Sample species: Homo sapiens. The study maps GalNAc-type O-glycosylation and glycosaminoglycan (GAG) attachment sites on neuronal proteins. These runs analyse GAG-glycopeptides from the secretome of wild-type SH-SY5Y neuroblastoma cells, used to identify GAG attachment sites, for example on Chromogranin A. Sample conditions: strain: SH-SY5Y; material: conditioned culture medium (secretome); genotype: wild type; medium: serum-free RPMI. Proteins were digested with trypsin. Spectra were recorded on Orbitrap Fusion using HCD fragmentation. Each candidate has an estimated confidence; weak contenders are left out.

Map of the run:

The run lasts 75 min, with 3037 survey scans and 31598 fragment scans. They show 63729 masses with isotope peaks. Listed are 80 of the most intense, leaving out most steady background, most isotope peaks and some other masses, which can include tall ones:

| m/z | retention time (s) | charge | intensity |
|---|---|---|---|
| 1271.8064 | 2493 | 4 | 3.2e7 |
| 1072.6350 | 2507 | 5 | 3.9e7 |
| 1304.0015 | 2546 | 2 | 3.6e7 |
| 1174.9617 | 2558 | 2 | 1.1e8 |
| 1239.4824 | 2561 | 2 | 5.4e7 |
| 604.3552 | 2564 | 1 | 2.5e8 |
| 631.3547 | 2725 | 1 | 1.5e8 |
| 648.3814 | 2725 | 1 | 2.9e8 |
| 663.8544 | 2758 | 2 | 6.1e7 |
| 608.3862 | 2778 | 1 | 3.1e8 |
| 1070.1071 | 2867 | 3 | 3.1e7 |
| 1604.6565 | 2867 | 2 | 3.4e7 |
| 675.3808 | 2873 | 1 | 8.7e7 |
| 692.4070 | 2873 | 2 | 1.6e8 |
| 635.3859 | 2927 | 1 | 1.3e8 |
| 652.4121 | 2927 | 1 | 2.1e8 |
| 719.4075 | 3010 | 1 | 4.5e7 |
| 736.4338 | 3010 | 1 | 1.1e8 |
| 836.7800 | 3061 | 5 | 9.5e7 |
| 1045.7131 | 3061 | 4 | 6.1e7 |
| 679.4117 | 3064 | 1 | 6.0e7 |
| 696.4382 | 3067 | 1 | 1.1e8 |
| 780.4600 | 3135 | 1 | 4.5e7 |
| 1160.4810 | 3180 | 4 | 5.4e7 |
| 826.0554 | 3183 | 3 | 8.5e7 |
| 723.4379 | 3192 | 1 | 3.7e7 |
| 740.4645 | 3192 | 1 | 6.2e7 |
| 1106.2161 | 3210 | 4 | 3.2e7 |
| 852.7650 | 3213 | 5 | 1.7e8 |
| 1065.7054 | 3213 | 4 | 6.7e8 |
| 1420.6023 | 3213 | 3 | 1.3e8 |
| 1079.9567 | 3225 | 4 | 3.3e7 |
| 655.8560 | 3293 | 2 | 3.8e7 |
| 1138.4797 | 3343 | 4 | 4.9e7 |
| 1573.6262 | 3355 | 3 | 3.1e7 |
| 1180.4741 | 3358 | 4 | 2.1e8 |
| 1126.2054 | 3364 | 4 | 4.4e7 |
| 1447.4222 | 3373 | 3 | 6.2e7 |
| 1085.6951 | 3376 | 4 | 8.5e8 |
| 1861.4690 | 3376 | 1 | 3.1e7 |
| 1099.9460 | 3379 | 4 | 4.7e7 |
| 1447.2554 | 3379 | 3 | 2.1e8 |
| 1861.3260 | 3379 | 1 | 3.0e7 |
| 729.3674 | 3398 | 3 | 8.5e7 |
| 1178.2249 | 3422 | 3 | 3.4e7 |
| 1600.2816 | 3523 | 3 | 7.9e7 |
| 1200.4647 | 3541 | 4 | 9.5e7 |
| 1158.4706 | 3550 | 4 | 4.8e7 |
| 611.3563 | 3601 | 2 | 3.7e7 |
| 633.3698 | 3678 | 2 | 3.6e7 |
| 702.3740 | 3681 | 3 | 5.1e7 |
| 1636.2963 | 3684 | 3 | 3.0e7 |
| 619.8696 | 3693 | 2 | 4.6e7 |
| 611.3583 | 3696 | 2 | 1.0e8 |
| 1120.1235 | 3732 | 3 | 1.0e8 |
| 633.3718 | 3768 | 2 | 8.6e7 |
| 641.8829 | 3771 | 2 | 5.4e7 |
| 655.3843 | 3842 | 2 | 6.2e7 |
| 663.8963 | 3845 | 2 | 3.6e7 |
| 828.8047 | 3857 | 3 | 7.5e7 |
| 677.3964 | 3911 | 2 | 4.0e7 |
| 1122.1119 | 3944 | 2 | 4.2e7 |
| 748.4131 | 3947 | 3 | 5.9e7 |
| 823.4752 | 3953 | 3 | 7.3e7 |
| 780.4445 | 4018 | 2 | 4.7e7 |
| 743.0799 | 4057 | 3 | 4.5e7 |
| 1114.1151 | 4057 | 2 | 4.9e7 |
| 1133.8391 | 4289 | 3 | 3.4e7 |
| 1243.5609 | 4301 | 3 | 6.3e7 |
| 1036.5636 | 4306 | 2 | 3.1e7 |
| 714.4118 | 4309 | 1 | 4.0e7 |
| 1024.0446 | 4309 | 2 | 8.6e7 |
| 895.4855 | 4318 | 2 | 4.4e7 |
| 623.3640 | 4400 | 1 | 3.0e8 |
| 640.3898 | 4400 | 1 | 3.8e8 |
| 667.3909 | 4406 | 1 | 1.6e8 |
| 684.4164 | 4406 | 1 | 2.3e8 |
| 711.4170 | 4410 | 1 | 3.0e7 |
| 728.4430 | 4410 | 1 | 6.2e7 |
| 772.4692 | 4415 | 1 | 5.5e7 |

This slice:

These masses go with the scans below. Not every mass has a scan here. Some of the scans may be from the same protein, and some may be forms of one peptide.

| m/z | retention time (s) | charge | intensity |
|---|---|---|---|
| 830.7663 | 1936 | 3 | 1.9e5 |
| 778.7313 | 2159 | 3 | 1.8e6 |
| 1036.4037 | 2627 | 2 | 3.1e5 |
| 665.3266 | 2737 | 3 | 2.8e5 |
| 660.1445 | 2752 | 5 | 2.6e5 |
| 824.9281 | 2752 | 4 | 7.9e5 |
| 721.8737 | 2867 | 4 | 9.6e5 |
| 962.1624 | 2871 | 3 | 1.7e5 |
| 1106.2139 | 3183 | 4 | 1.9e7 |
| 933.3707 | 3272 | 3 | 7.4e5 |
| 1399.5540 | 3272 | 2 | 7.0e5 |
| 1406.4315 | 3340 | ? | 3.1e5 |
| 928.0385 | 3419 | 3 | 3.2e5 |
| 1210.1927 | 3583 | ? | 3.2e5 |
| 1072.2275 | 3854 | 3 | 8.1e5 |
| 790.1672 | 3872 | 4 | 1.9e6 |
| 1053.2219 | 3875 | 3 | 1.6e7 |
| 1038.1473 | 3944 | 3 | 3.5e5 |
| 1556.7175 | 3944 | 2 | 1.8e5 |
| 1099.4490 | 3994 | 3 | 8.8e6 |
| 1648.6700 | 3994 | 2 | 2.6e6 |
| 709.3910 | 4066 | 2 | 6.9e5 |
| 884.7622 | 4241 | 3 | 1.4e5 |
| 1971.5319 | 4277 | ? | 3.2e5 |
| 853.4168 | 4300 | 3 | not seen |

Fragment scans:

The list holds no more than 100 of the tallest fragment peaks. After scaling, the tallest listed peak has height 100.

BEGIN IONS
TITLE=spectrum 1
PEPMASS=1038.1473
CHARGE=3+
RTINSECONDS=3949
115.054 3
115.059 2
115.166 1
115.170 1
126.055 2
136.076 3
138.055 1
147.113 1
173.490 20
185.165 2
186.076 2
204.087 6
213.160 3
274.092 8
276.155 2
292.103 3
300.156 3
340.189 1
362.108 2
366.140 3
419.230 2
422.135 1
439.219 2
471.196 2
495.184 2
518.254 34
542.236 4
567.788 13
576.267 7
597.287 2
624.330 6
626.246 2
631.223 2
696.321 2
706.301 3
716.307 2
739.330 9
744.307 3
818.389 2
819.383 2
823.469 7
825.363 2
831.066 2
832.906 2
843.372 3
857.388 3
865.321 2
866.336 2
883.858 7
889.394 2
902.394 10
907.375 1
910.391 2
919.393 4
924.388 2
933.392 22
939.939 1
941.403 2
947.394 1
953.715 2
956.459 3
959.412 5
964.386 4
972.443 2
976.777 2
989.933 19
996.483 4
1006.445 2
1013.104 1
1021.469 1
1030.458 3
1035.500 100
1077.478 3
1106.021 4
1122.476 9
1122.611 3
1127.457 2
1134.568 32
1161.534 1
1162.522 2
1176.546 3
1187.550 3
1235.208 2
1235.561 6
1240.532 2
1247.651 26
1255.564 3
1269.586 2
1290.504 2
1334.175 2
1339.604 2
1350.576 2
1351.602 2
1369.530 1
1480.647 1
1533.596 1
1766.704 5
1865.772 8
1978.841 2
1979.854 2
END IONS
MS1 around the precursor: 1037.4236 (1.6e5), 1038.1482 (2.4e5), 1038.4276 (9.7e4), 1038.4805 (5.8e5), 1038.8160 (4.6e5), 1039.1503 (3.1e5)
Likeliest peptide: AIDFEYYGYLDEDDGVIVPLEQEYEK
Probability correct: 99%
Protein: Pre-mRNA-splicing factor ISY1 homolog (ISY1, Q9ULR0)
Peak assignments:
136.076,Imm-Y
147.113,y1
185.165,int(VI-CO)
213.160,int(VI)
276.155,y2
300.156,b3
340.189,int(PLE)
439.219,y3
518.254,y8²⁺
567.788,y9²⁺
576.267,b5
597.287,int(PLEQE)
624.330,y10²⁺
696.321,y5
739.330,b6
825.363,y6
902.394,b7
941.403,b8-H2O
959.412,b8
976.777,y24³⁺
1035.500,y8
1106.021,y19²⁺
1122.476,b9
1134.568,y9
1187.550,y20²⁺
1235.561,b10
1247.651,y10
1766.704,b15
1865.772,b16

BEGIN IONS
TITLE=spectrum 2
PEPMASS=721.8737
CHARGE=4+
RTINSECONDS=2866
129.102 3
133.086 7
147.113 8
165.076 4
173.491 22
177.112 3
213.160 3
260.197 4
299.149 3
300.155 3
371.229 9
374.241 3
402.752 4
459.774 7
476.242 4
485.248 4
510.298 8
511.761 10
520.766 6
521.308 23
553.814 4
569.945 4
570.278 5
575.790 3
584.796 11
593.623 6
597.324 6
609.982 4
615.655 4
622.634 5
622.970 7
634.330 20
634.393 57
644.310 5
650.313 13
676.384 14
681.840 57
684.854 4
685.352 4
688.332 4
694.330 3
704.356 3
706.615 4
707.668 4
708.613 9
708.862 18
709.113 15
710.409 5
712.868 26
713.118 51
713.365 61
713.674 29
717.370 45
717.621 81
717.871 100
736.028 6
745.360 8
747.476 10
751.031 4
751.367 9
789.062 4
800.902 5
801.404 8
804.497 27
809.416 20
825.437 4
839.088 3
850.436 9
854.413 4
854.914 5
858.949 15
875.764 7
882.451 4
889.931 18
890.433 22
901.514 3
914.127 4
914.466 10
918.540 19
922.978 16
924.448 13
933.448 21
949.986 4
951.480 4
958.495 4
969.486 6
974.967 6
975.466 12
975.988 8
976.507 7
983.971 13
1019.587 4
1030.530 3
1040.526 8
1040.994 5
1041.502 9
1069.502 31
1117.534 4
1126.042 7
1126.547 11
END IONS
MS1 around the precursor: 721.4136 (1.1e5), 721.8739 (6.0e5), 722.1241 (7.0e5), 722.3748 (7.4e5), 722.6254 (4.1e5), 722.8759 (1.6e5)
Likeliest peptide: KIEPELDGSAQVTSHDASTNGLINFIK
Probability correct: 99%
Protein: Glucose-6-phosphate isomerase (GPI, P06744)
Peak assignments:
129.102,y1-H2O
147.113,y1
177.112,b3-H2O²⁺
260.197,y2
371.229,b3
374.241,y6²⁺
402.752,y7²⁺
459.774,y8²⁺
476.242,b9-H2O²⁺
485.248,b9²⁺
510.298,y9²⁺
511.761,b10-H2O²⁺
520.766,b10²⁺
521.308,y4
553.814,y10²⁺
569.945,b16³⁺
570.278,b16³⁺ M+1
575.790,b11-H2O²⁺
584.796,b11²⁺
593.623,b17³⁺
597.324,b5
615.655,y17³⁺
622.634,b18³⁺
622.970,b18³⁺ M+1
634.330,b12²⁺
634.393,y5
684.854,b13²⁺
685.352,b13²⁺ M+1
694.330,b20³⁺
710.409,b6
717.370,prec-H2O⁴⁺
717.621,prec-NH3⁴⁺
717.871,prec-NH3⁴⁺ M+1
747.476,y6
751.031,b22³⁺
751.367,b22³⁺ M+1
800.902,y15-NH3²⁺
801.404,y15-NH3²⁺ M+1
804.497,y7
809.416,y15²⁺
825.437,b7
850.436,y16-NH3²⁺
854.413,b16²⁺
854.914,b16²⁺ M+1
858.949,y16²⁺
875.764,b25³⁺
882.451,b8
889.931,b17²⁺
890.433,b17²⁺ M+1
901.514,y8-NH3
914.466,y17-NH3²⁺
918.540,y8
922.978,y17²⁺
924.448,b18-H2O²⁺
933.448,b18²⁺
949.986,y18-NH3²⁺
951.480,b9-H2O
958.495,y18²⁺
969.486,b9
974.967,b19-H2O²⁺
975.466,b19-NH3²⁺
983.971,b19²⁺
1019.587,y9
1030.530,y20²⁺
1040.526,b10
1040.994,b20²⁺
1041.502,b20²⁺ M+1
1069.502,b21²⁺
1117.534,b22-NH3²⁺
1126.042,b22²⁺
1126.547,b22²⁺ M+1

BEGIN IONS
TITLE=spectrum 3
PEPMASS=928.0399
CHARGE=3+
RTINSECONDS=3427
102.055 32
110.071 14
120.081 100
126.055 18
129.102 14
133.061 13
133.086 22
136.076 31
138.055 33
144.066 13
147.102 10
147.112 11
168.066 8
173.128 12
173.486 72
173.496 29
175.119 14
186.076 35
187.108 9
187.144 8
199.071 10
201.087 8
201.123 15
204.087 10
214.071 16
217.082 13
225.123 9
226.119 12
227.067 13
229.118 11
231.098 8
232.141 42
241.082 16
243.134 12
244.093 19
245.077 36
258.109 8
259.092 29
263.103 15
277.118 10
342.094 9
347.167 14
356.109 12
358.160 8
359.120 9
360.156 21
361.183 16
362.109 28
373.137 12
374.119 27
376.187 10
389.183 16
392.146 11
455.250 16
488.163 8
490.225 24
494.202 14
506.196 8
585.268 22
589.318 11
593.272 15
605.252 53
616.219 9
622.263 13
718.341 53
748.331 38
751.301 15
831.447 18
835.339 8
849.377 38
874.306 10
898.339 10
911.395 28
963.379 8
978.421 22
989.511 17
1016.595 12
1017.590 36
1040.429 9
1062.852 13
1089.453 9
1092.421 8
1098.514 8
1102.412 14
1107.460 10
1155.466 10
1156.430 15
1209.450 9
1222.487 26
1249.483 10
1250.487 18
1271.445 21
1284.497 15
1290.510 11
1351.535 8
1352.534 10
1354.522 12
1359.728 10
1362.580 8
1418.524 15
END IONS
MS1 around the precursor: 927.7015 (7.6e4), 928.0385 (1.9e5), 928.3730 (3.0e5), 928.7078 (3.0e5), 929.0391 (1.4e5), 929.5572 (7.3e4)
Likeliest peptide: PFDPQYYEDEFEDEEMLDEEGR
Probability correct: 99%
Protein: RNA polymerase-associated protein LEO1 (LEO1, Q8WVC0)
Peak assignments:
102.055,Imm-E
120.081,Imm-F
136.076,Imm-Y
175.119,y1
232.141,y2
356.109,int(EDE-H2O)
358.160,int(LDE)
360.156,b3
361.183,y3
374.119,int(EDE)
389.183,int(PQY)
392.146,int(DEF)
490.225,y4
585.268,b5
605.252,y5
718.341,y6
748.331,b6
849.377,y7
911.395,b7
978.421,y8
1040.429,b8
1089.453,y9-H2O
1107.460,y9
1155.466,b9
1222.487,y10
1284.497,b10
1351.535,y11
1352.534,y11 M+1

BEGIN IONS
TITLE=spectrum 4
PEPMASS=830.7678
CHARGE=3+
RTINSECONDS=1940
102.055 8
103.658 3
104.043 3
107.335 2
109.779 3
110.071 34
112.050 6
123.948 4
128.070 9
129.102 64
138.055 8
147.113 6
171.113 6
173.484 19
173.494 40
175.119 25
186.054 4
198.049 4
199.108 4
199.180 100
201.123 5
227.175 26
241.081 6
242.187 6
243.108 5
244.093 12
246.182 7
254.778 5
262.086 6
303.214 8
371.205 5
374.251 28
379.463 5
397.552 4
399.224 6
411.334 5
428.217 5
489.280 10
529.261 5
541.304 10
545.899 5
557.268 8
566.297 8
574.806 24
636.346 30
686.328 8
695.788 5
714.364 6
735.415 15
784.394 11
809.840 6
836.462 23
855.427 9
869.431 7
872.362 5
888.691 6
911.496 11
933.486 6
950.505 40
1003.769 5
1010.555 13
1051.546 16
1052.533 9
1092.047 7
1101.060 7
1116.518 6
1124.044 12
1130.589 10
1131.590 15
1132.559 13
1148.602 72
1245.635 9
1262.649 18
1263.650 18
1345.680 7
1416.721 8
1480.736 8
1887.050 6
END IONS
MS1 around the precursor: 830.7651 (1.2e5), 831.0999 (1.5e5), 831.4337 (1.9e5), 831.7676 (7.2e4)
Likeliest peptide: LIGDAAKNQVAM[Oxidation]NPTNTVFDAKR
Probability correct: 99%
Protein: Heat shock cognate 71 kDa protein (HSPA8, P11142)
Peak assignments:
171.113,int(IG)
175.119,y1
199.108,int(PT)
199.180,a2
201.123,int(TV)
227.175,b2
243.108,int(NQ)
244.093,int(GDA)
262.086,int(M[Oxidation]N)
303.214,y2
371.205,int(KNQ)
374.251,y3
399.224,b4
489.280,y4
566.297,y10-NH3²⁺
574.806,y10²⁺
636.346,y5
735.415,y6
836.462,y7
869.431,b17-H2O²⁺
911.496,b9
933.486,y8-NH3
950.505,y8
1010.555,b10
1051.546,y9
1124.044,y21-NH3²⁺
1130.589,y10-H2O
1132.559,y21²⁺
1148.602,y10
1245.635,prec²⁺
1262.649,y11
1263.650,y11 M+1
1345.680,y12-CH4SO
1416.721,y13-CH4SO

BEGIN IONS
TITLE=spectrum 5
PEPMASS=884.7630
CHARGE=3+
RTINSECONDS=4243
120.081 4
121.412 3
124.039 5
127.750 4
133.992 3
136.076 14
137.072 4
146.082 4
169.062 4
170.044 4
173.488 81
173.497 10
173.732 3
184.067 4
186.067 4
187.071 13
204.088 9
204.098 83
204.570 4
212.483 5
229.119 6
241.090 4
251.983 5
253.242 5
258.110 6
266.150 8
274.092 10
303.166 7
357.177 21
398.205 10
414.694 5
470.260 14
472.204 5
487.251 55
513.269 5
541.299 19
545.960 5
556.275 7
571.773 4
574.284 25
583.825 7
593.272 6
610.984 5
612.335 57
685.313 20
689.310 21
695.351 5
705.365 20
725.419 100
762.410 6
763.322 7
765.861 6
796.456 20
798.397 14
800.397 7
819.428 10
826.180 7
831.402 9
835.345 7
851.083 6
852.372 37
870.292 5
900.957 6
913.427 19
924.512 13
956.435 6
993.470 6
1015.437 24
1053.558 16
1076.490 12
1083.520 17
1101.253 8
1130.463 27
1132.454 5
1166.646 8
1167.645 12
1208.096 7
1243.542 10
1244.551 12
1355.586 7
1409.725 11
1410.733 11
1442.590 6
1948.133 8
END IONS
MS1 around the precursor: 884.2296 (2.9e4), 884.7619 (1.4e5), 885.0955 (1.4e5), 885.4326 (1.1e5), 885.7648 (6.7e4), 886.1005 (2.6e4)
Likeliest peptide: VEQIAAIAQELNELDYYDSPSVNA
Probability correct: 99%
Protein: Alpha-actinin-1 (ACTN1, P12814)
Peak assignments:
136.076,Imm-Y
187.071,y2-NH3
204.098,y2
229.119,b2
258.110,int(EQ)
303.166,y3
357.177,b3
398.205,int(PSVN)
470.260,b4
472.204,int(NELD)
487.251,y5
541.299,b5
556.275,y6-H2O
574.284,y6
612.335,b6
689.310,y7
725.419,b7
796.456,b8
835.345,y8-NH3
852.372,y8
924.512,b9
1015.437,y9
1053.558,b10
1130.463,y10
1166.646,b11
1243.542,y11
1244.551,y11 M+1
1409.725,b13
1410.733,b13 M+1

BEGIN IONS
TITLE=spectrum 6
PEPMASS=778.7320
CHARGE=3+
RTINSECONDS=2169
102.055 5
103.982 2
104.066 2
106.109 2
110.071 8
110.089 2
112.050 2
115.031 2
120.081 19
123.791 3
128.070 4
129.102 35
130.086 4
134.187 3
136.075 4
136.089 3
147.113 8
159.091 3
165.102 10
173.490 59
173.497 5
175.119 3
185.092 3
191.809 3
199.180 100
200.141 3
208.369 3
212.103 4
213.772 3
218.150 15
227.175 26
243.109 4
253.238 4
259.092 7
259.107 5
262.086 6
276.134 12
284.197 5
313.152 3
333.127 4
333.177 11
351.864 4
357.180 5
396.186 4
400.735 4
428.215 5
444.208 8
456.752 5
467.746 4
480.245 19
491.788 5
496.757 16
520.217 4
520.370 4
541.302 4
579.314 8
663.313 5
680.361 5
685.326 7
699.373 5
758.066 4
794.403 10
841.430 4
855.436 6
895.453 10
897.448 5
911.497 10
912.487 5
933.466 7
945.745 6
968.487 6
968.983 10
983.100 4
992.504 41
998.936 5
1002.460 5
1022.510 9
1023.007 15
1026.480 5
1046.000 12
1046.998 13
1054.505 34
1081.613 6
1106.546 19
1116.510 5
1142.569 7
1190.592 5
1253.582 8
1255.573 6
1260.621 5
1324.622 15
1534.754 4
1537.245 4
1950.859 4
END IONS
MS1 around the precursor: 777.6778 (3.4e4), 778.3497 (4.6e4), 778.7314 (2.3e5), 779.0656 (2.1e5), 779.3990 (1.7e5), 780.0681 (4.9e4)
Compared with scan 4, the neutral mass is about 156.11 Da lighter. The peaks in common include that scan's b2 and b9. Moved by the same mass: that scan's y3 to 218.150 (y2 here), y4 to 333.177 (y3 here), y5 to 480.245 (y4 here), y6 to 579.314 (y5 here), y7 to 680.361 (y6 here).
Likeliest peptide: LIGDAAKNQVAM[Oxidation]NPTNTVFDAK
Probability correct: 99%
Protein: Heat shock cognate 71 kDa protein (HSPA8, P11142)
Peak assignments:
120.081,Imm-F
129.102,y1-H2O
130.086,y1-NH3
147.113,y1
199.180,a2
200.141,y2-H2O
212.103,int(NP)
218.150,y2
227.175,b2
243.109,int(NQ)
262.086,int(M[Oxidation]N)
284.197,b3
313.152,int(NPT)
333.177,y3
357.180,int(IGDA)
480.245,y4
496.757,y9²⁺
541.302,b6
579.314,y5
680.361,y6
794.403,y7
895.453,y8
897.448,y16²⁺
911.497,b9
968.487,y18²⁺
968.983,y18²⁺ M+1
992.504,y9
1022.510,y20-CH4SO²⁺
1023.007,y20-CH4SO²⁺ M+1
1046.000,y20-NH3²⁺
1054.505,y20²⁺
1106.546,y10
1253.582,y11
1260.621,y12-CH4SO
1324.622,y12

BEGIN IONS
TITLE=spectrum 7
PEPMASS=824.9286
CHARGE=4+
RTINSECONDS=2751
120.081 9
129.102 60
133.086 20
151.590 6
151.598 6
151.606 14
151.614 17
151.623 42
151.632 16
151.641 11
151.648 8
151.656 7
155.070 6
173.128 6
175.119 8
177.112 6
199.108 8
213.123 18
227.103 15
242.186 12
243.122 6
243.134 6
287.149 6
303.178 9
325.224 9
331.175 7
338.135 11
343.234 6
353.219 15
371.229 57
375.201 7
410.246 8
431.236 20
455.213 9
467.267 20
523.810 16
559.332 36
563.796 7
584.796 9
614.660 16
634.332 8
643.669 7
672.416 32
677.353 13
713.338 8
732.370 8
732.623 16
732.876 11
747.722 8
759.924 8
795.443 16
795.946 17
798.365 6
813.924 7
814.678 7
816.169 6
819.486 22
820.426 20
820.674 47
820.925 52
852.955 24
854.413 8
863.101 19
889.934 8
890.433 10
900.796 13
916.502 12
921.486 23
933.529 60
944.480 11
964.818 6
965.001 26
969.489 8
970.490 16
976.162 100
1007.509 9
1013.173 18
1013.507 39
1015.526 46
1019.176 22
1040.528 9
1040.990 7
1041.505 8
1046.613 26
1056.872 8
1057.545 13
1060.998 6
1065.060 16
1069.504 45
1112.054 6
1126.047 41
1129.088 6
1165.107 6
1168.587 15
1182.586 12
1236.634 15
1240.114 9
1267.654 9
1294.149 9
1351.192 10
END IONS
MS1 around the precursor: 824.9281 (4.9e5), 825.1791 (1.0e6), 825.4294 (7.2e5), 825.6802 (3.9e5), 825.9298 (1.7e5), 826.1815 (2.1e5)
Against scan 2, this peptide measures about 412.22 Da heavier. Recurring here: scan 2's b10, b11²⁺, b12²⁺, b16²⁺, b17²⁺, b20²⁺, b21²⁺ and b22²⁺. Moved by the same mass, divided by the ion's charge: that scan's y1 to 559.332 (y4 here), y2 to 672.416 (y5 here), y4 to 933.529 (y7 here), y5 to 1046.613 (y8 here), y10²⁺ to 759.924 (y13²⁺ here).
Likeliest peptide: KIEPELDGSAQVTSHDASTNGLINFIKQQR
Probability correct: 99%
Protein: Glucose-6-phosphate isomerase (GPI, P06744)
Peak assignments:
120.081,Imm-F
175.119,y1
177.112,b3-H2O²⁺
199.108,int(EP-CO)
227.103,int(EP)
242.186,b2
243.134,int(IE)
303.178,y2
343.234,a3
353.219,b3-H2O
371.229,b3
375.201,int(INF)
410.246,y6²⁺
431.236,y3
455.213,int(PELD)
467.267,y7²⁺
523.810,y8²⁺
559.332,y4
584.796,b11²⁺
614.660,y16³⁺
634.332,b12²⁺
643.669,y17³⁺
672.416,y5
677.353,y18³⁺
713.338,b21³⁺
732.370,y27⁴⁺
732.623,y27⁴⁺ M+1
732.876,y27⁴⁺ M+2
759.924,y13²⁺
795.443,y14²⁺
795.946,y14²⁺ M+1
819.486,y6
820.426,prec-H2O⁴⁺
820.674,prec-NH3⁴⁺
820.925,prec-NH3⁴⁺ M+1
852.955,y15²⁺
854.413,b16²⁺
863.101,y24³⁺
889.934,b17²⁺
890.433,b17²⁺ M+1
900.796,y25³⁺
916.502,y7-NH3
921.486,y16²⁺
933.529,y7
965.001,y17²⁺
969.489,b9
976.162,y27³⁺
1015.526,y18²⁺
1019.176,y28³⁺
1040.528,b10
1040.990,b20²⁺
1046.613,y8
1056.872,y29³⁺
1060.998,b21-NH3²⁺
1065.060,y19²⁺
1069.504,b21²⁺
1126.047,b22²⁺
1129.088,y20²⁺
1168.587,b11
1182.586,b23²⁺
1236.634,y23²⁺
1267.654,b12
1294.149,y24²⁺

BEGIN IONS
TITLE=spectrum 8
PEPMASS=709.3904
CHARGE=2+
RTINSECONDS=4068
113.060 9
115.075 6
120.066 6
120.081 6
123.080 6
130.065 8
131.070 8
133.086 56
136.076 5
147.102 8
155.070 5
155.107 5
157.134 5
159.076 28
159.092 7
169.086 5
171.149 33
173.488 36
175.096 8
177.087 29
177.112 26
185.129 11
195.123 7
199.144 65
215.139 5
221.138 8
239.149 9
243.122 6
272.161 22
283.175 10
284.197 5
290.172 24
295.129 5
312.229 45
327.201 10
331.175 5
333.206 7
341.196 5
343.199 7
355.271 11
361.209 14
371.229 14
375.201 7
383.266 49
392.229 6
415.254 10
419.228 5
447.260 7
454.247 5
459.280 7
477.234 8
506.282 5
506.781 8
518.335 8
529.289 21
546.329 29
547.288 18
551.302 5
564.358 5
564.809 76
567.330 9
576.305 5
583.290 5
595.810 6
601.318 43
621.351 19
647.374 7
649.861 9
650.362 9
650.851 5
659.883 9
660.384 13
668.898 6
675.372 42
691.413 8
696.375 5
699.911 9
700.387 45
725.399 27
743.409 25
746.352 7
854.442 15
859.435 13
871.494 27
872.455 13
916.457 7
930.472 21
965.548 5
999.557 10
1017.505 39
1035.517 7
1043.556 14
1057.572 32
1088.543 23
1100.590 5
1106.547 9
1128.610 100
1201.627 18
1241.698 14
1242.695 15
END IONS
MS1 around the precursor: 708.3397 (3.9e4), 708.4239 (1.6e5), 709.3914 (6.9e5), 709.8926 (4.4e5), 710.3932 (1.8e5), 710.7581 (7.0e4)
Likeliest peptide: VVLAYEPVWAIGT
Probability correct: 99%
Protein: Triosephosphate isomerase (TPI1, P60174)
Peak assignments:
120.066,y1
136.076,Imm-Y
157.134,int(LA-CO)
159.076,y2-H2O
159.092,Imm-W
171.149,a2
177.087,y2
185.129,int(LA)
199.144,b2
272.161,y3-H2O
284.197,int(VLA)
290.172,y3
312.229,b3
343.199,y4-H2O
355.271,a4
361.209,y4
383.266,b4
447.260,int(VLAY)
454.247,int(PVWA)
477.234,int(LAYE)
518.335,a5
546.329,b5
547.288,y5
567.330,int(PVWAI)
647.374,a6
675.372,b6
700.387,prec-H2O²⁺
725.399,y7-H2O
743.409,y7
854.442,y8-H2O
871.494,b8
872.455,y8
1017.505,y9-H2O
1035.517,y9
1057.572,b9
1088.543,y10-H2O
1106.547,y10
1128.610,b10
1201.627,y11-H2O
1241.698,b11
1242.695,b11 M+1

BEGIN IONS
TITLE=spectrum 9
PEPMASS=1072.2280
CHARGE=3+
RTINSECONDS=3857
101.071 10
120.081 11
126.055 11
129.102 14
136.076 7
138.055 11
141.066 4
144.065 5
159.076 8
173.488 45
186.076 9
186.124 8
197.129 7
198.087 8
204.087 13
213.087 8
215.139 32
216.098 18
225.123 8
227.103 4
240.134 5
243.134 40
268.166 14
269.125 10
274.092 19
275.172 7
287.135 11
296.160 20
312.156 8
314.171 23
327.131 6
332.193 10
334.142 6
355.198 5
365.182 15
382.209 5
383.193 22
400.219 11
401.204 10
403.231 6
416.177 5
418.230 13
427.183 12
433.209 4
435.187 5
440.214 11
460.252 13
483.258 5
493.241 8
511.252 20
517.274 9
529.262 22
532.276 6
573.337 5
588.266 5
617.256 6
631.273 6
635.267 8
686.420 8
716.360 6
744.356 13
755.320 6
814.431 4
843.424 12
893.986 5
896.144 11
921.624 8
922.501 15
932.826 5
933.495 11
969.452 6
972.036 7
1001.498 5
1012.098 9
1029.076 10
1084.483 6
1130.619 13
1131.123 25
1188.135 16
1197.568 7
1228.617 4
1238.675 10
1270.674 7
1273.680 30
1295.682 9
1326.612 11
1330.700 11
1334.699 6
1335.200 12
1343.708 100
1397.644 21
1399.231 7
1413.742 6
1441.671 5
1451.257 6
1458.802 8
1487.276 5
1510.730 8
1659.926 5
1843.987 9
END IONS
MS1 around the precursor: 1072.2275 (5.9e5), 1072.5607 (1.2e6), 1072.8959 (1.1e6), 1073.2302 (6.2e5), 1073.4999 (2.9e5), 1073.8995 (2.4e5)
Likeliest peptide: ELASQPDVDGFLVGGASLK[Carbamidomethyl]PEFVDIINAKQ
Probability correct: 65%
Protein: Triosephosphate isomerase (TPI1, P60174), if the peptide is right
Peak assignments:
101.071,Imm-Q
120.081,Imm-F
141.066,int(AS-H2O)
159.076,int(AS)
198.087,int(SQ-H2O)
213.087,int(PD)
215.139,a2
216.098,int(SQ)
225.123,b2-H2O
227.103,int(PE)
243.134,b2
269.125,int(ASQ-H2O)
275.172,y2
287.135,int(ASQ)
296.160,b3-H2O
312.156,int(PDV)
314.171,b3
383.193,b4-H2O
400.219,int(LASQ)
401.204,b4
427.183,int(PDVD)
433.209,int(DGFL)
440.214,int(QPDV)
460.252,y4
511.252,b5-H2O
529.262,b5
573.337,y5
588.266,int(PEFVD)
631.273,int(PDVDGF)
686.420,y6
893.986,y16²⁺
922.501,y17²⁺
972.036,y18²⁺
1130.619,y21²⁺
1131.123,y21²⁺ M+1
1188.135,y22²⁺
1273.680,y11
1334.699,y25-H2O²⁺
1335.200,y25-NH3²⁺
1343.708,y25²⁺
1399.231,y26-NH3²⁺
1451.257,y27²⁺
1458.802,y12
1843.987,y17

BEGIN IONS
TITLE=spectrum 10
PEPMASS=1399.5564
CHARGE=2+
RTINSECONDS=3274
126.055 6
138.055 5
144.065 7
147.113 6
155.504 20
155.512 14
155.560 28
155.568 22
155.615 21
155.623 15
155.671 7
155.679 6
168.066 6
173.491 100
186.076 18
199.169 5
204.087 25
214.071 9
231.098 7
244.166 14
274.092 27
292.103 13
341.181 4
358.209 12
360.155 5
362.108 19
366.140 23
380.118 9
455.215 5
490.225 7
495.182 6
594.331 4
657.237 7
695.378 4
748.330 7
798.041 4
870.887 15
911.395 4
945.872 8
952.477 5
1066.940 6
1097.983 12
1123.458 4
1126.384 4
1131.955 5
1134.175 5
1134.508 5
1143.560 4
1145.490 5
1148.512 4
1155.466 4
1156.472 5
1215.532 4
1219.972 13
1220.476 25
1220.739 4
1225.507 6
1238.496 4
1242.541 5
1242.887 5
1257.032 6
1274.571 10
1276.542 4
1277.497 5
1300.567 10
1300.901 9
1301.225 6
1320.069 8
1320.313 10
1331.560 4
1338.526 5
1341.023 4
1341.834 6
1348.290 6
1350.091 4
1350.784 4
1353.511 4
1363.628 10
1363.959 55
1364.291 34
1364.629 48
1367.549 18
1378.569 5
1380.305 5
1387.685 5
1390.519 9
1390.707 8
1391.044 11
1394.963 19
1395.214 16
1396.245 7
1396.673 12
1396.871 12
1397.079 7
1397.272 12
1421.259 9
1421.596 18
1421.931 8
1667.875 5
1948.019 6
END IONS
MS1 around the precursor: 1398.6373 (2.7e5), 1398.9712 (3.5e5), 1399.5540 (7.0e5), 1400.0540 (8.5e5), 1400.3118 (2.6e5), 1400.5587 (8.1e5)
Compared with scan 3, the neutral mass is about 16.00 Da heavier. The peaks in common include scan 3's b3, b6, b7, b9 and y4. Shifted by that mass: scan 3's y9 to 1123.458, y10 to 1238.496, y11 to 1367.549.
Likeliest peptide: PFDPQYYEDEFEDEEM[Oxidation]LDEEGR
Probability correct: 75%
Protein: RNA polymerase-associated protein LEO1 (LEO1, Q8WVC0), if the peptide is right
Peak assignments:
360.155,b3
490.225,y4
748.330,b6
911.395,b7
1123.458,y9
1155.466,b9
1156.472,b9 M+1
1219.972,y19²⁺
1220.476,y10-H2O
1238.496,y10
1277.497,y20²⁺
1367.549,y11
1391.044,prec-NH3²⁺

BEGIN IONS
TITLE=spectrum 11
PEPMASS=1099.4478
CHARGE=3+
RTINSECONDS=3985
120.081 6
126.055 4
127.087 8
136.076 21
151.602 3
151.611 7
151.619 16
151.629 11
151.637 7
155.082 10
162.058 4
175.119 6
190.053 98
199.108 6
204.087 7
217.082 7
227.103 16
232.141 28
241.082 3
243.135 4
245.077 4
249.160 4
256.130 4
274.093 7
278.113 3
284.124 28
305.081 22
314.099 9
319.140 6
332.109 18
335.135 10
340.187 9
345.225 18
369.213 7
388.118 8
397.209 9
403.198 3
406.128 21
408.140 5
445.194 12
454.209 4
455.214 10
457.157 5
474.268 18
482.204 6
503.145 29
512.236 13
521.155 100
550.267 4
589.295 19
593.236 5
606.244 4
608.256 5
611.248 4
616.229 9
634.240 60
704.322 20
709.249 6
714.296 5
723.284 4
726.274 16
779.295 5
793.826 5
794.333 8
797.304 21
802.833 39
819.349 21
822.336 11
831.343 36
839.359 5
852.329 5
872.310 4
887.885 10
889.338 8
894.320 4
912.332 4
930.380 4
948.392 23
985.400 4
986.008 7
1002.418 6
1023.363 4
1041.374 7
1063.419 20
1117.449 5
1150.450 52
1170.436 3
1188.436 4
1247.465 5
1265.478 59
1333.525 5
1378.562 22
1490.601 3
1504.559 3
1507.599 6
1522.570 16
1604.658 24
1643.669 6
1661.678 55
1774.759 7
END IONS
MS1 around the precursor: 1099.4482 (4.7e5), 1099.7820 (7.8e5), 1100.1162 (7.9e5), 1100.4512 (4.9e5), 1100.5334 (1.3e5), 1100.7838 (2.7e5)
Likeliest peptide: [Acetyl]-M[Oxidation]DTDLYDEFGNYIGPELDSDEDDDELGR
Probability correct: 99%
Protein: 116 kDa U5 small nuclear ribonucleoprotein component (EFTUD2, Q15029)
Peak assignments:
120.081,Imm-F
127.087,int(GP-CO)
136.076,Imm-Y
155.082,int(GP)
162.058,a1
175.119,y1
190.053,b1
199.108,int(PE-CO)
217.082,int(DT)
227.103,int(PE)
232.141,y2
241.082,b2-CH4SO
243.135,int(EL)
245.077,int(DE)
278.113,int(NY)
284.124,int(GPE)
305.081,b2
314.099,int(DTD-H2O)
319.140,int(FGN)
332.109,int(DTD)
335.135,int(GNY)
340.187,int(PEL)
345.225,y3
388.118,b3-H2O
397.209,int(IGPE)
406.128,b3
408.140,int(YDE)
445.194,int(DTDL)
455.214,int(PELD)
457.157,b4-CH4SO
474.268,y4
482.204,int(FGNY)
503.145,b4-H2O
521.155,b4
589.295,y5
606.244,a5
616.229,b5-H2O
634.240,b5
704.322,y6
779.295,b6-H2O
793.826,y14-H2O²⁺
794.333,y14-H2O²⁺ M+1
797.304,b6
802.833,y14²⁺
819.349,y7
822.336,y15-H2O²⁺
831.343,y15²⁺
887.885,y16²⁺
894.320,b7-H2O
912.332,b7
930.380,y8-H2O
948.392,y8
1023.363,b8-H2O
1041.374,b8
1063.419,y9
1150.450,y10
1170.436,b9-H2O
1188.436,b9
1247.465,y11-H2O
1265.478,y11
1378.562,y12
1504.559,b12-H2O
1507.599,y13
1522.570,b12
1604.658,y14
1643.669,y15-H2O
1661.678,y15
1774.759,y16

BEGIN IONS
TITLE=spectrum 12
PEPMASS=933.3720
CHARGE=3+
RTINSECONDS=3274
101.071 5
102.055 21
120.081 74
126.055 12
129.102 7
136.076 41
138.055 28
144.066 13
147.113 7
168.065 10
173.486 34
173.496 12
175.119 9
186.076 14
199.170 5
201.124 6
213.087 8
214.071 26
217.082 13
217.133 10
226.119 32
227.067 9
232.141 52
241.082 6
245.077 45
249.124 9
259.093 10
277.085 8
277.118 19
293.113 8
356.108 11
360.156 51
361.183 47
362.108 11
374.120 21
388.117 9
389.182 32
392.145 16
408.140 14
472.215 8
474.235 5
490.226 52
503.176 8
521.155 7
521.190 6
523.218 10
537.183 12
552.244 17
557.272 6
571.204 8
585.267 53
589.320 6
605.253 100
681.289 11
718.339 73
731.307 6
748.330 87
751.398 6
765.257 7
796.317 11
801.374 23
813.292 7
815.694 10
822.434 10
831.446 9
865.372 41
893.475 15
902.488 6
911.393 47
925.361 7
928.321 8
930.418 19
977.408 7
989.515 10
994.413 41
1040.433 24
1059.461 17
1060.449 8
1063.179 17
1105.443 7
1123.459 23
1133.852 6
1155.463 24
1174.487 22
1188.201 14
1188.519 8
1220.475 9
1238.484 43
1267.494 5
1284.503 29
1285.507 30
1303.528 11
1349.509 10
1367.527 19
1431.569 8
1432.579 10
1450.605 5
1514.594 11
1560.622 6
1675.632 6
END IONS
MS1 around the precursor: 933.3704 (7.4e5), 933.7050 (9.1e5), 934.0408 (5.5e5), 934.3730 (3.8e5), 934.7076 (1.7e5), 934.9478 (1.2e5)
Against scan 3, the neutral mass is about 16.00 Da heavier. Shared peaks include scan 3's b9, b10, y1, y2, y3, y4, y5 and y6. Shifted by that mass: that scan's y7 to 865.372, y8 to 994.413, y9 to 1123.459, y10 to 1238.484, y11 to 1367.527.
Likeliest peptide: PFDPQYYEDEFEDEEM[Oxidation]LDEEGR
Probability correct: 99%
Protein: RNA polymerase-associated protein LEO1 (LEO1, Q8WVC0)
Peak assignments:
101.071,Imm-Q
102.055,Imm-E
120.081,Imm-F
136.076,Imm-Y
175.119,y1
213.087,int(DP)
217.082,int(ED-CO)
217.133,a2
226.119,int(PQ)
227.067,int(ED-H2O)
232.141,y2
241.082,int(EE-H2O)
245.077,int(ED)
249.124,int(EF-CO)
259.093,int(EE)
277.085,int(EM[Oxidation])
277.118,int(EF)
293.113,int(YE)
356.108,int(EDE-H2O)
360.156,b3
361.183,y3
374.120,int(EDE)
389.182,int(PQY)
392.145,int(DEF)
408.140,int(YED)
472.215,y4-H2O
490.226,y4
521.155,int(DEEM[Oxidation])
521.190,int(EDEF)
537.183,int(YEDE)
552.244,int(PQYY)
557.272,a5
571.204,int(YYED)
585.267,b5
605.253,y5
681.289,int(PQYYE)
718.339,y6
731.307,b6-NH3
748.330,b6
796.317,int(PQYYED)
801.374,y7-CH4SO
865.372,y7
911.393,b7
930.418,y8-CH4SO
994.413,y8
1040.433,b8
1059.461,y9-CH4SO
1105.443,y9-H2O
1123.459,y9
1155.463,b9
1174.487,y10-CH4SO
1220.475,y10-H2O
1238.484,y10
1284.503,b10
1285.507,b10 M+1
1303.528,y11-CH4SO
1349.509,y11-H2O
1367.527,y11
1431.569,b11
1432.579,b11 M+1
1450.605,y12-CH4SO
1514.594,y12
1560.622,b12
1675.632,b13

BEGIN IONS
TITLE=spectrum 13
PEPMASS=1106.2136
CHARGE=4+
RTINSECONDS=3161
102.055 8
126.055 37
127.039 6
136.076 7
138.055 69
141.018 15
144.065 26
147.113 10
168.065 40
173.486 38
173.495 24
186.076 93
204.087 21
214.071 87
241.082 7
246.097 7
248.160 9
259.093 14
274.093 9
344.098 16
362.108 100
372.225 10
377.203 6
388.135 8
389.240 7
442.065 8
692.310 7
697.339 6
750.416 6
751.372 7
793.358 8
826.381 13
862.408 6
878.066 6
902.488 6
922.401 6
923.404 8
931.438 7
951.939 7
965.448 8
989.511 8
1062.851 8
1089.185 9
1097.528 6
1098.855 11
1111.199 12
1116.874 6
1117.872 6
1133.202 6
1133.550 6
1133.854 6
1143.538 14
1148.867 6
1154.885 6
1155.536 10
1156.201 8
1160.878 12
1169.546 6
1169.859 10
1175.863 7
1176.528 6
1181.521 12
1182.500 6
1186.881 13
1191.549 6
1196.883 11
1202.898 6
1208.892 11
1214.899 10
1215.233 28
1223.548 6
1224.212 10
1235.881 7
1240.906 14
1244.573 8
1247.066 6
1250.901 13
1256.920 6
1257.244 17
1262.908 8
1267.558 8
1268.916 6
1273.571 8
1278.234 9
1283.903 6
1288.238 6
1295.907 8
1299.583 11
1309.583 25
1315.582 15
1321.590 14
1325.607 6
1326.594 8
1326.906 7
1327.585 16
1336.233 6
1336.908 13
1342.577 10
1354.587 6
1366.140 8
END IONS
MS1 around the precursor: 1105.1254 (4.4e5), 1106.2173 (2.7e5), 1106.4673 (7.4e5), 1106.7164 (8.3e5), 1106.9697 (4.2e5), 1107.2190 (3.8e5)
Likeliest peptide: no confident match

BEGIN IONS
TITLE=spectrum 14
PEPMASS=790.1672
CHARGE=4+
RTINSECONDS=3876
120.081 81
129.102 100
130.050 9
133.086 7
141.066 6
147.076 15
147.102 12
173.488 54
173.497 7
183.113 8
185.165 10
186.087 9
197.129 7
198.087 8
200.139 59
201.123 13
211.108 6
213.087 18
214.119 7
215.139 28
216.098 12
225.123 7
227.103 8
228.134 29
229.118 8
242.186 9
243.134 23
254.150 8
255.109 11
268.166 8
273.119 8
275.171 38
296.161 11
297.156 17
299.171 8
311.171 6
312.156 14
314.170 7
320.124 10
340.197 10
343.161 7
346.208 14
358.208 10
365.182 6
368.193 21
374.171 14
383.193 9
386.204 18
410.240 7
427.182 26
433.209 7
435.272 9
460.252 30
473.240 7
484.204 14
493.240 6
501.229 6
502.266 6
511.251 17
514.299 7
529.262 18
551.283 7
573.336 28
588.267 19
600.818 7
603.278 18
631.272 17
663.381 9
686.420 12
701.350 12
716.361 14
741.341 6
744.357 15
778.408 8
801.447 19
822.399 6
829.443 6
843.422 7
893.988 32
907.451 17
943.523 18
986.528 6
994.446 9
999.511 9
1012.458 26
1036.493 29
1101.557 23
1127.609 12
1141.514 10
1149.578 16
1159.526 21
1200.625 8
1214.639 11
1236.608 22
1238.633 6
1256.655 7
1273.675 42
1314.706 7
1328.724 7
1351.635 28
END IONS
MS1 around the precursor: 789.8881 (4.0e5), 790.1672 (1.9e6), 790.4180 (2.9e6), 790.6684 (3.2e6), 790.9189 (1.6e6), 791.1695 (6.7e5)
Likeliest peptide: ELASQPDVDGFLVGGASLKPEFVDIINAKQ
Probability correct: 99%
Protein: Triosephosphate isomerase (TPI1, P60174)
Peak assignments:
120.081,Imm-F
130.050,y1-NH3
147.076,y1
186.087,int(GGA)
198.087,int(GAS-H2O)
214.119,int(VGG)
215.139,a2
216.098,int(GAS)
225.123,b2-H2O
243.134,b2
273.119,int(GGAS)
275.171,y2
296.161,b3-H2O
299.171,int(INA)
312.156,int(PDV)
314.170,b3
320.124,int(DGF)
346.208,y3
374.171,int(PEF)
383.193,b4-H2O
427.182,int(PDVD)
433.209,int(DGFL)
460.252,y4
473.240,int(PEFV)
484.204,int(PDVDG)
502.266,int(KPEF)
511.251,b5-H2O
529.262,b5
573.336,y5
588.267,int(PEFVD)
631.272,int(PDVDGF)
686.420,y6
701.350,int(PEFVDI)
741.341,b7
801.447,y7
822.399,b8-H2O
893.988,y17²⁺
943.523,y18²⁺
994.446,b10-H2O
1012.458,b10
1141.514,b11-H2O
1159.526,b11
1236.608,b24²⁺
1256.655,y11-NH3
1273.675,y11

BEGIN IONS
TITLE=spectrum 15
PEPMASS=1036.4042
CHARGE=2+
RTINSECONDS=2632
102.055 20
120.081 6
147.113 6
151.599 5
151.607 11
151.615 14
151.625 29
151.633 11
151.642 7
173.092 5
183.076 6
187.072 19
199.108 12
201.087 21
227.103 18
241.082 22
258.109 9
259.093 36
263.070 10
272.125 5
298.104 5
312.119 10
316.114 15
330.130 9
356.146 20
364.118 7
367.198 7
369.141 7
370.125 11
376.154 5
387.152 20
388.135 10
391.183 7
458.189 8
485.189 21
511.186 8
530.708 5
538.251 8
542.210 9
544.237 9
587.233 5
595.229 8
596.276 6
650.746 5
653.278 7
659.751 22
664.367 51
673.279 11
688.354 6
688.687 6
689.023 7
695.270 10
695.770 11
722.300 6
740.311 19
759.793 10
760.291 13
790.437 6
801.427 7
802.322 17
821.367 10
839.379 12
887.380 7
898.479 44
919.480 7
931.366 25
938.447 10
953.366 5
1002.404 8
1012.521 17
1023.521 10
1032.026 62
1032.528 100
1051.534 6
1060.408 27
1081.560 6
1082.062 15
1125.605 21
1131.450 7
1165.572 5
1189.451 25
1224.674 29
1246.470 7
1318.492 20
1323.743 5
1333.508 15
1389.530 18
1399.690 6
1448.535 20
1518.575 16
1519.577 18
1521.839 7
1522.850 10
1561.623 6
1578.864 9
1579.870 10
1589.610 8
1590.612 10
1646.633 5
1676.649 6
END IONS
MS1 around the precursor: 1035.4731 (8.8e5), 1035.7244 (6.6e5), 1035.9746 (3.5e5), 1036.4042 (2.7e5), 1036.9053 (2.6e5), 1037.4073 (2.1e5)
Likeliest peptide: FTM[Oxidation]DLDSDEDFSDFDEK
Probability correct: 90%
Protein: DNA topoisomerase 2-alpha (TOP2A, P11388)
Peak assignments:
102.055,Imm-E
120.081,Imm-F
147.113,y1
391.183,y3
511.186,b4
538.251,y4
653.278,y5
722.300,y6-H2O
740.311,y6
887.380,y7
1002.404,y8
1131.450,y9
1246.470,y10
1333.508,y11
1448.535,y12
1561.623,y13
1676.649,y14
Probable co-eluting peptide: REEEEEEEEEAEAGEEAVPEEEGPTVVLNPHPSLGYK, charge 4, m/z 1034.97; its peaks: y3 367.198, b4 544.237, y6 664.367, b5 673.279, y7 801.427, b6 802.322, y8 898.479, b7 931.366, y9 1012.521, b8 1060.408, y10 1125.605, b9 1189.451, y11 1224.674, b10 1318.492, y12 1323.743, b11 1389.530, b12 1518.575, y14 1521.839, y15 1578.864, b13 1589.610, b14 1646.633

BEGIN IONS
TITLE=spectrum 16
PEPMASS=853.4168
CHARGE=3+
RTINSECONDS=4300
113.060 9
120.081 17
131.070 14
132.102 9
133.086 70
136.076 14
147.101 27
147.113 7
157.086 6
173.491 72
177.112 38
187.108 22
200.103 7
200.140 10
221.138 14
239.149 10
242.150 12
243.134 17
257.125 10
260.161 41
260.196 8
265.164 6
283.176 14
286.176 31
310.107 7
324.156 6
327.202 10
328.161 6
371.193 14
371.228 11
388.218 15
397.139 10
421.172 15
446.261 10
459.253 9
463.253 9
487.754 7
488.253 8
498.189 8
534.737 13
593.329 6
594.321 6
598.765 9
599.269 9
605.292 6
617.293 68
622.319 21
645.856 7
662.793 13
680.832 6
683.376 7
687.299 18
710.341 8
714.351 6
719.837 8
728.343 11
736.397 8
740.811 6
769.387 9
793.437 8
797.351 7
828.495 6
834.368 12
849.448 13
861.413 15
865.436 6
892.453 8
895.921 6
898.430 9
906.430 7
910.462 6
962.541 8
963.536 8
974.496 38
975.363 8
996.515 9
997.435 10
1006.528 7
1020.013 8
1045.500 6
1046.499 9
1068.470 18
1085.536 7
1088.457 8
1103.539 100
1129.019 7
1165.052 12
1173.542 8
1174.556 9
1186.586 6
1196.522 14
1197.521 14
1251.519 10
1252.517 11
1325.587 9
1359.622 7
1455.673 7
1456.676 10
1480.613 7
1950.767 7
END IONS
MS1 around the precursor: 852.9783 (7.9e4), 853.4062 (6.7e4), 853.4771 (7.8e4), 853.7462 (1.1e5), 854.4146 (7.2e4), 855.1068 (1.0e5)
Likeliest peptide: YAGEPVPFIEPPESFEFYAQQL
Probability correct: 90%
Protein: Leucine-rich PPR motif-containing protein, mitochondrial (LRPPRC, P42704)
Peak assignments:
120.081,Imm-F
132.102,y1
136.076,Imm-Y
242.150,y2-H2O
243.134,y2-NH3
260.161,y2
324.156,int(EPP)
328.161,int(AQQ)
371.193,y3-NH3
388.218,y3
421.172,b4
459.253,y4
605.292,y5-NH3
617.293,b6
622.319,y5
683.376,int(PVPFIE)
687.299,int(PPESFE)
714.351,b7
769.387,y6
861.413,b8
898.430,y7
974.496,b9
1045.500,y8
1085.536,b10-H2O
1103.539,b10
1455.673,y12
1456.676,y12 M+1

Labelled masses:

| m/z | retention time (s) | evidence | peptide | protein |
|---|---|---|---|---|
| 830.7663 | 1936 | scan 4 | LIGDAAKNQVAM[Oxidation]NPTNTVFDAKR | HSPA8 |
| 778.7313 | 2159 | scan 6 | LIGDAAKNQVAM[Oxidation]NPTNTVFDAK | HSPA8 |
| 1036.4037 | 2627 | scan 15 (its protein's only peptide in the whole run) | FTM[Oxidation]DLDSDEDFSDFDEK | TOP2A (rests on one peptide) |
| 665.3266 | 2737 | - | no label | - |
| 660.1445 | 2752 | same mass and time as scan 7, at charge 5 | KIEPELDGSAQVTSHDASTNGLINFIKQQR | GPI |
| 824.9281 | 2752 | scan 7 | KIEPELDGSAQVTSHDASTNGLINFIKQQR | GPI |
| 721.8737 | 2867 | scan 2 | KIEPELDGSAQVTSHDASTNGLINFIK | GPI |
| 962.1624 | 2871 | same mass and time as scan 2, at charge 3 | KIEPELDGSAQVTSHDASTNGLINFIK | GPI |
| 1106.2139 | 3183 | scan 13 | no label | - |
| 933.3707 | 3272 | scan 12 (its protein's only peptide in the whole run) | PFDPQYYEDEFEDEEM[Oxidation]LDEEGR | LEO1 (rests on one peptide) |
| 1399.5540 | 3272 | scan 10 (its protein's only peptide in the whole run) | PFDPQYYEDEFEDEEM[Oxidation]LDEEGR (uncertain) | LEO1, if the peptide is right (rests on one peptide) |
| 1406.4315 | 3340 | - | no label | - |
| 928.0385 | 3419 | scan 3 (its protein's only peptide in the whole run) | PFDPQYYEDEFEDEEMLDEEGR | LEO1 (rests on one peptide) |
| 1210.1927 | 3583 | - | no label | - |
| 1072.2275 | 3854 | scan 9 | ELASQPDVDGFLVGGASLK[Carbamidomethyl]PEFVDIINAKQ (uncertain) | TPI1, if the peptide is right |
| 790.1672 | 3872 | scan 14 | ELASQPDVDGFLVGGASLKPEFVDIINAKQ | TPI1 |
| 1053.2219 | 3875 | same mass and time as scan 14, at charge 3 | ELASQPDVDGFLVGGASLKPEFVDIINAKQ | TPI1 |
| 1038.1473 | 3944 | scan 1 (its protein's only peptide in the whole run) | AIDFEYYGYLDEDDGVIVPLEQEYEK | ISY1 (rests on one peptide) |
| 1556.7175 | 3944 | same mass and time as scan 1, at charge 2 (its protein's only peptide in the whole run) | AIDFEYYGYLDEDDGVIVPLEQEYEK | ISY1 (rests on one peptide) |
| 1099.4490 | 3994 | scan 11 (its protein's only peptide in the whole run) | [Acetyl]-M[Oxidation]DTDLYDEFGNYIGPELDSDEDDDELGR | EFTUD2 (rests on one peptide) |
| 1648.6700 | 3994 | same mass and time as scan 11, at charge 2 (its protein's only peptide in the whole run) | [Acetyl]-M[Oxidation]DTDLYDEFGNYIGPELDSDEDDDELGR | EFTUD2 (rests on one peptide) |
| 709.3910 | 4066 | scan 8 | VVLAYEPVWAIGT | TPI1 |
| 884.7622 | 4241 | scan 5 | VEQIAAIAQELNELDYYDSPSVNA | ACTN1 |
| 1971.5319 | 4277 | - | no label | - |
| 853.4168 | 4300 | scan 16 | YAGEPVPFIEPPESFEFYAQQL | LRPPRC |

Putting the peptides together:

- Scans 2 and 7: 2 peptides of Glucose-6-phosphate isomerase (GPI, P06744). These scans cover residues 524-553 of its 558 residues.
- Scans 4 and 6: 2 peptides of Heat shock cognate 71 kDa protein (HSPA8, P11142). These scans cover residues 50-72 of its 646 residues.
- Scans 8 and 14: 2 peptides of Triosephosphate isomerase (TPI1, P60174). These scans cover residues 161-173 and 220-249 of its 249 residues. Scan 9 may belong here too.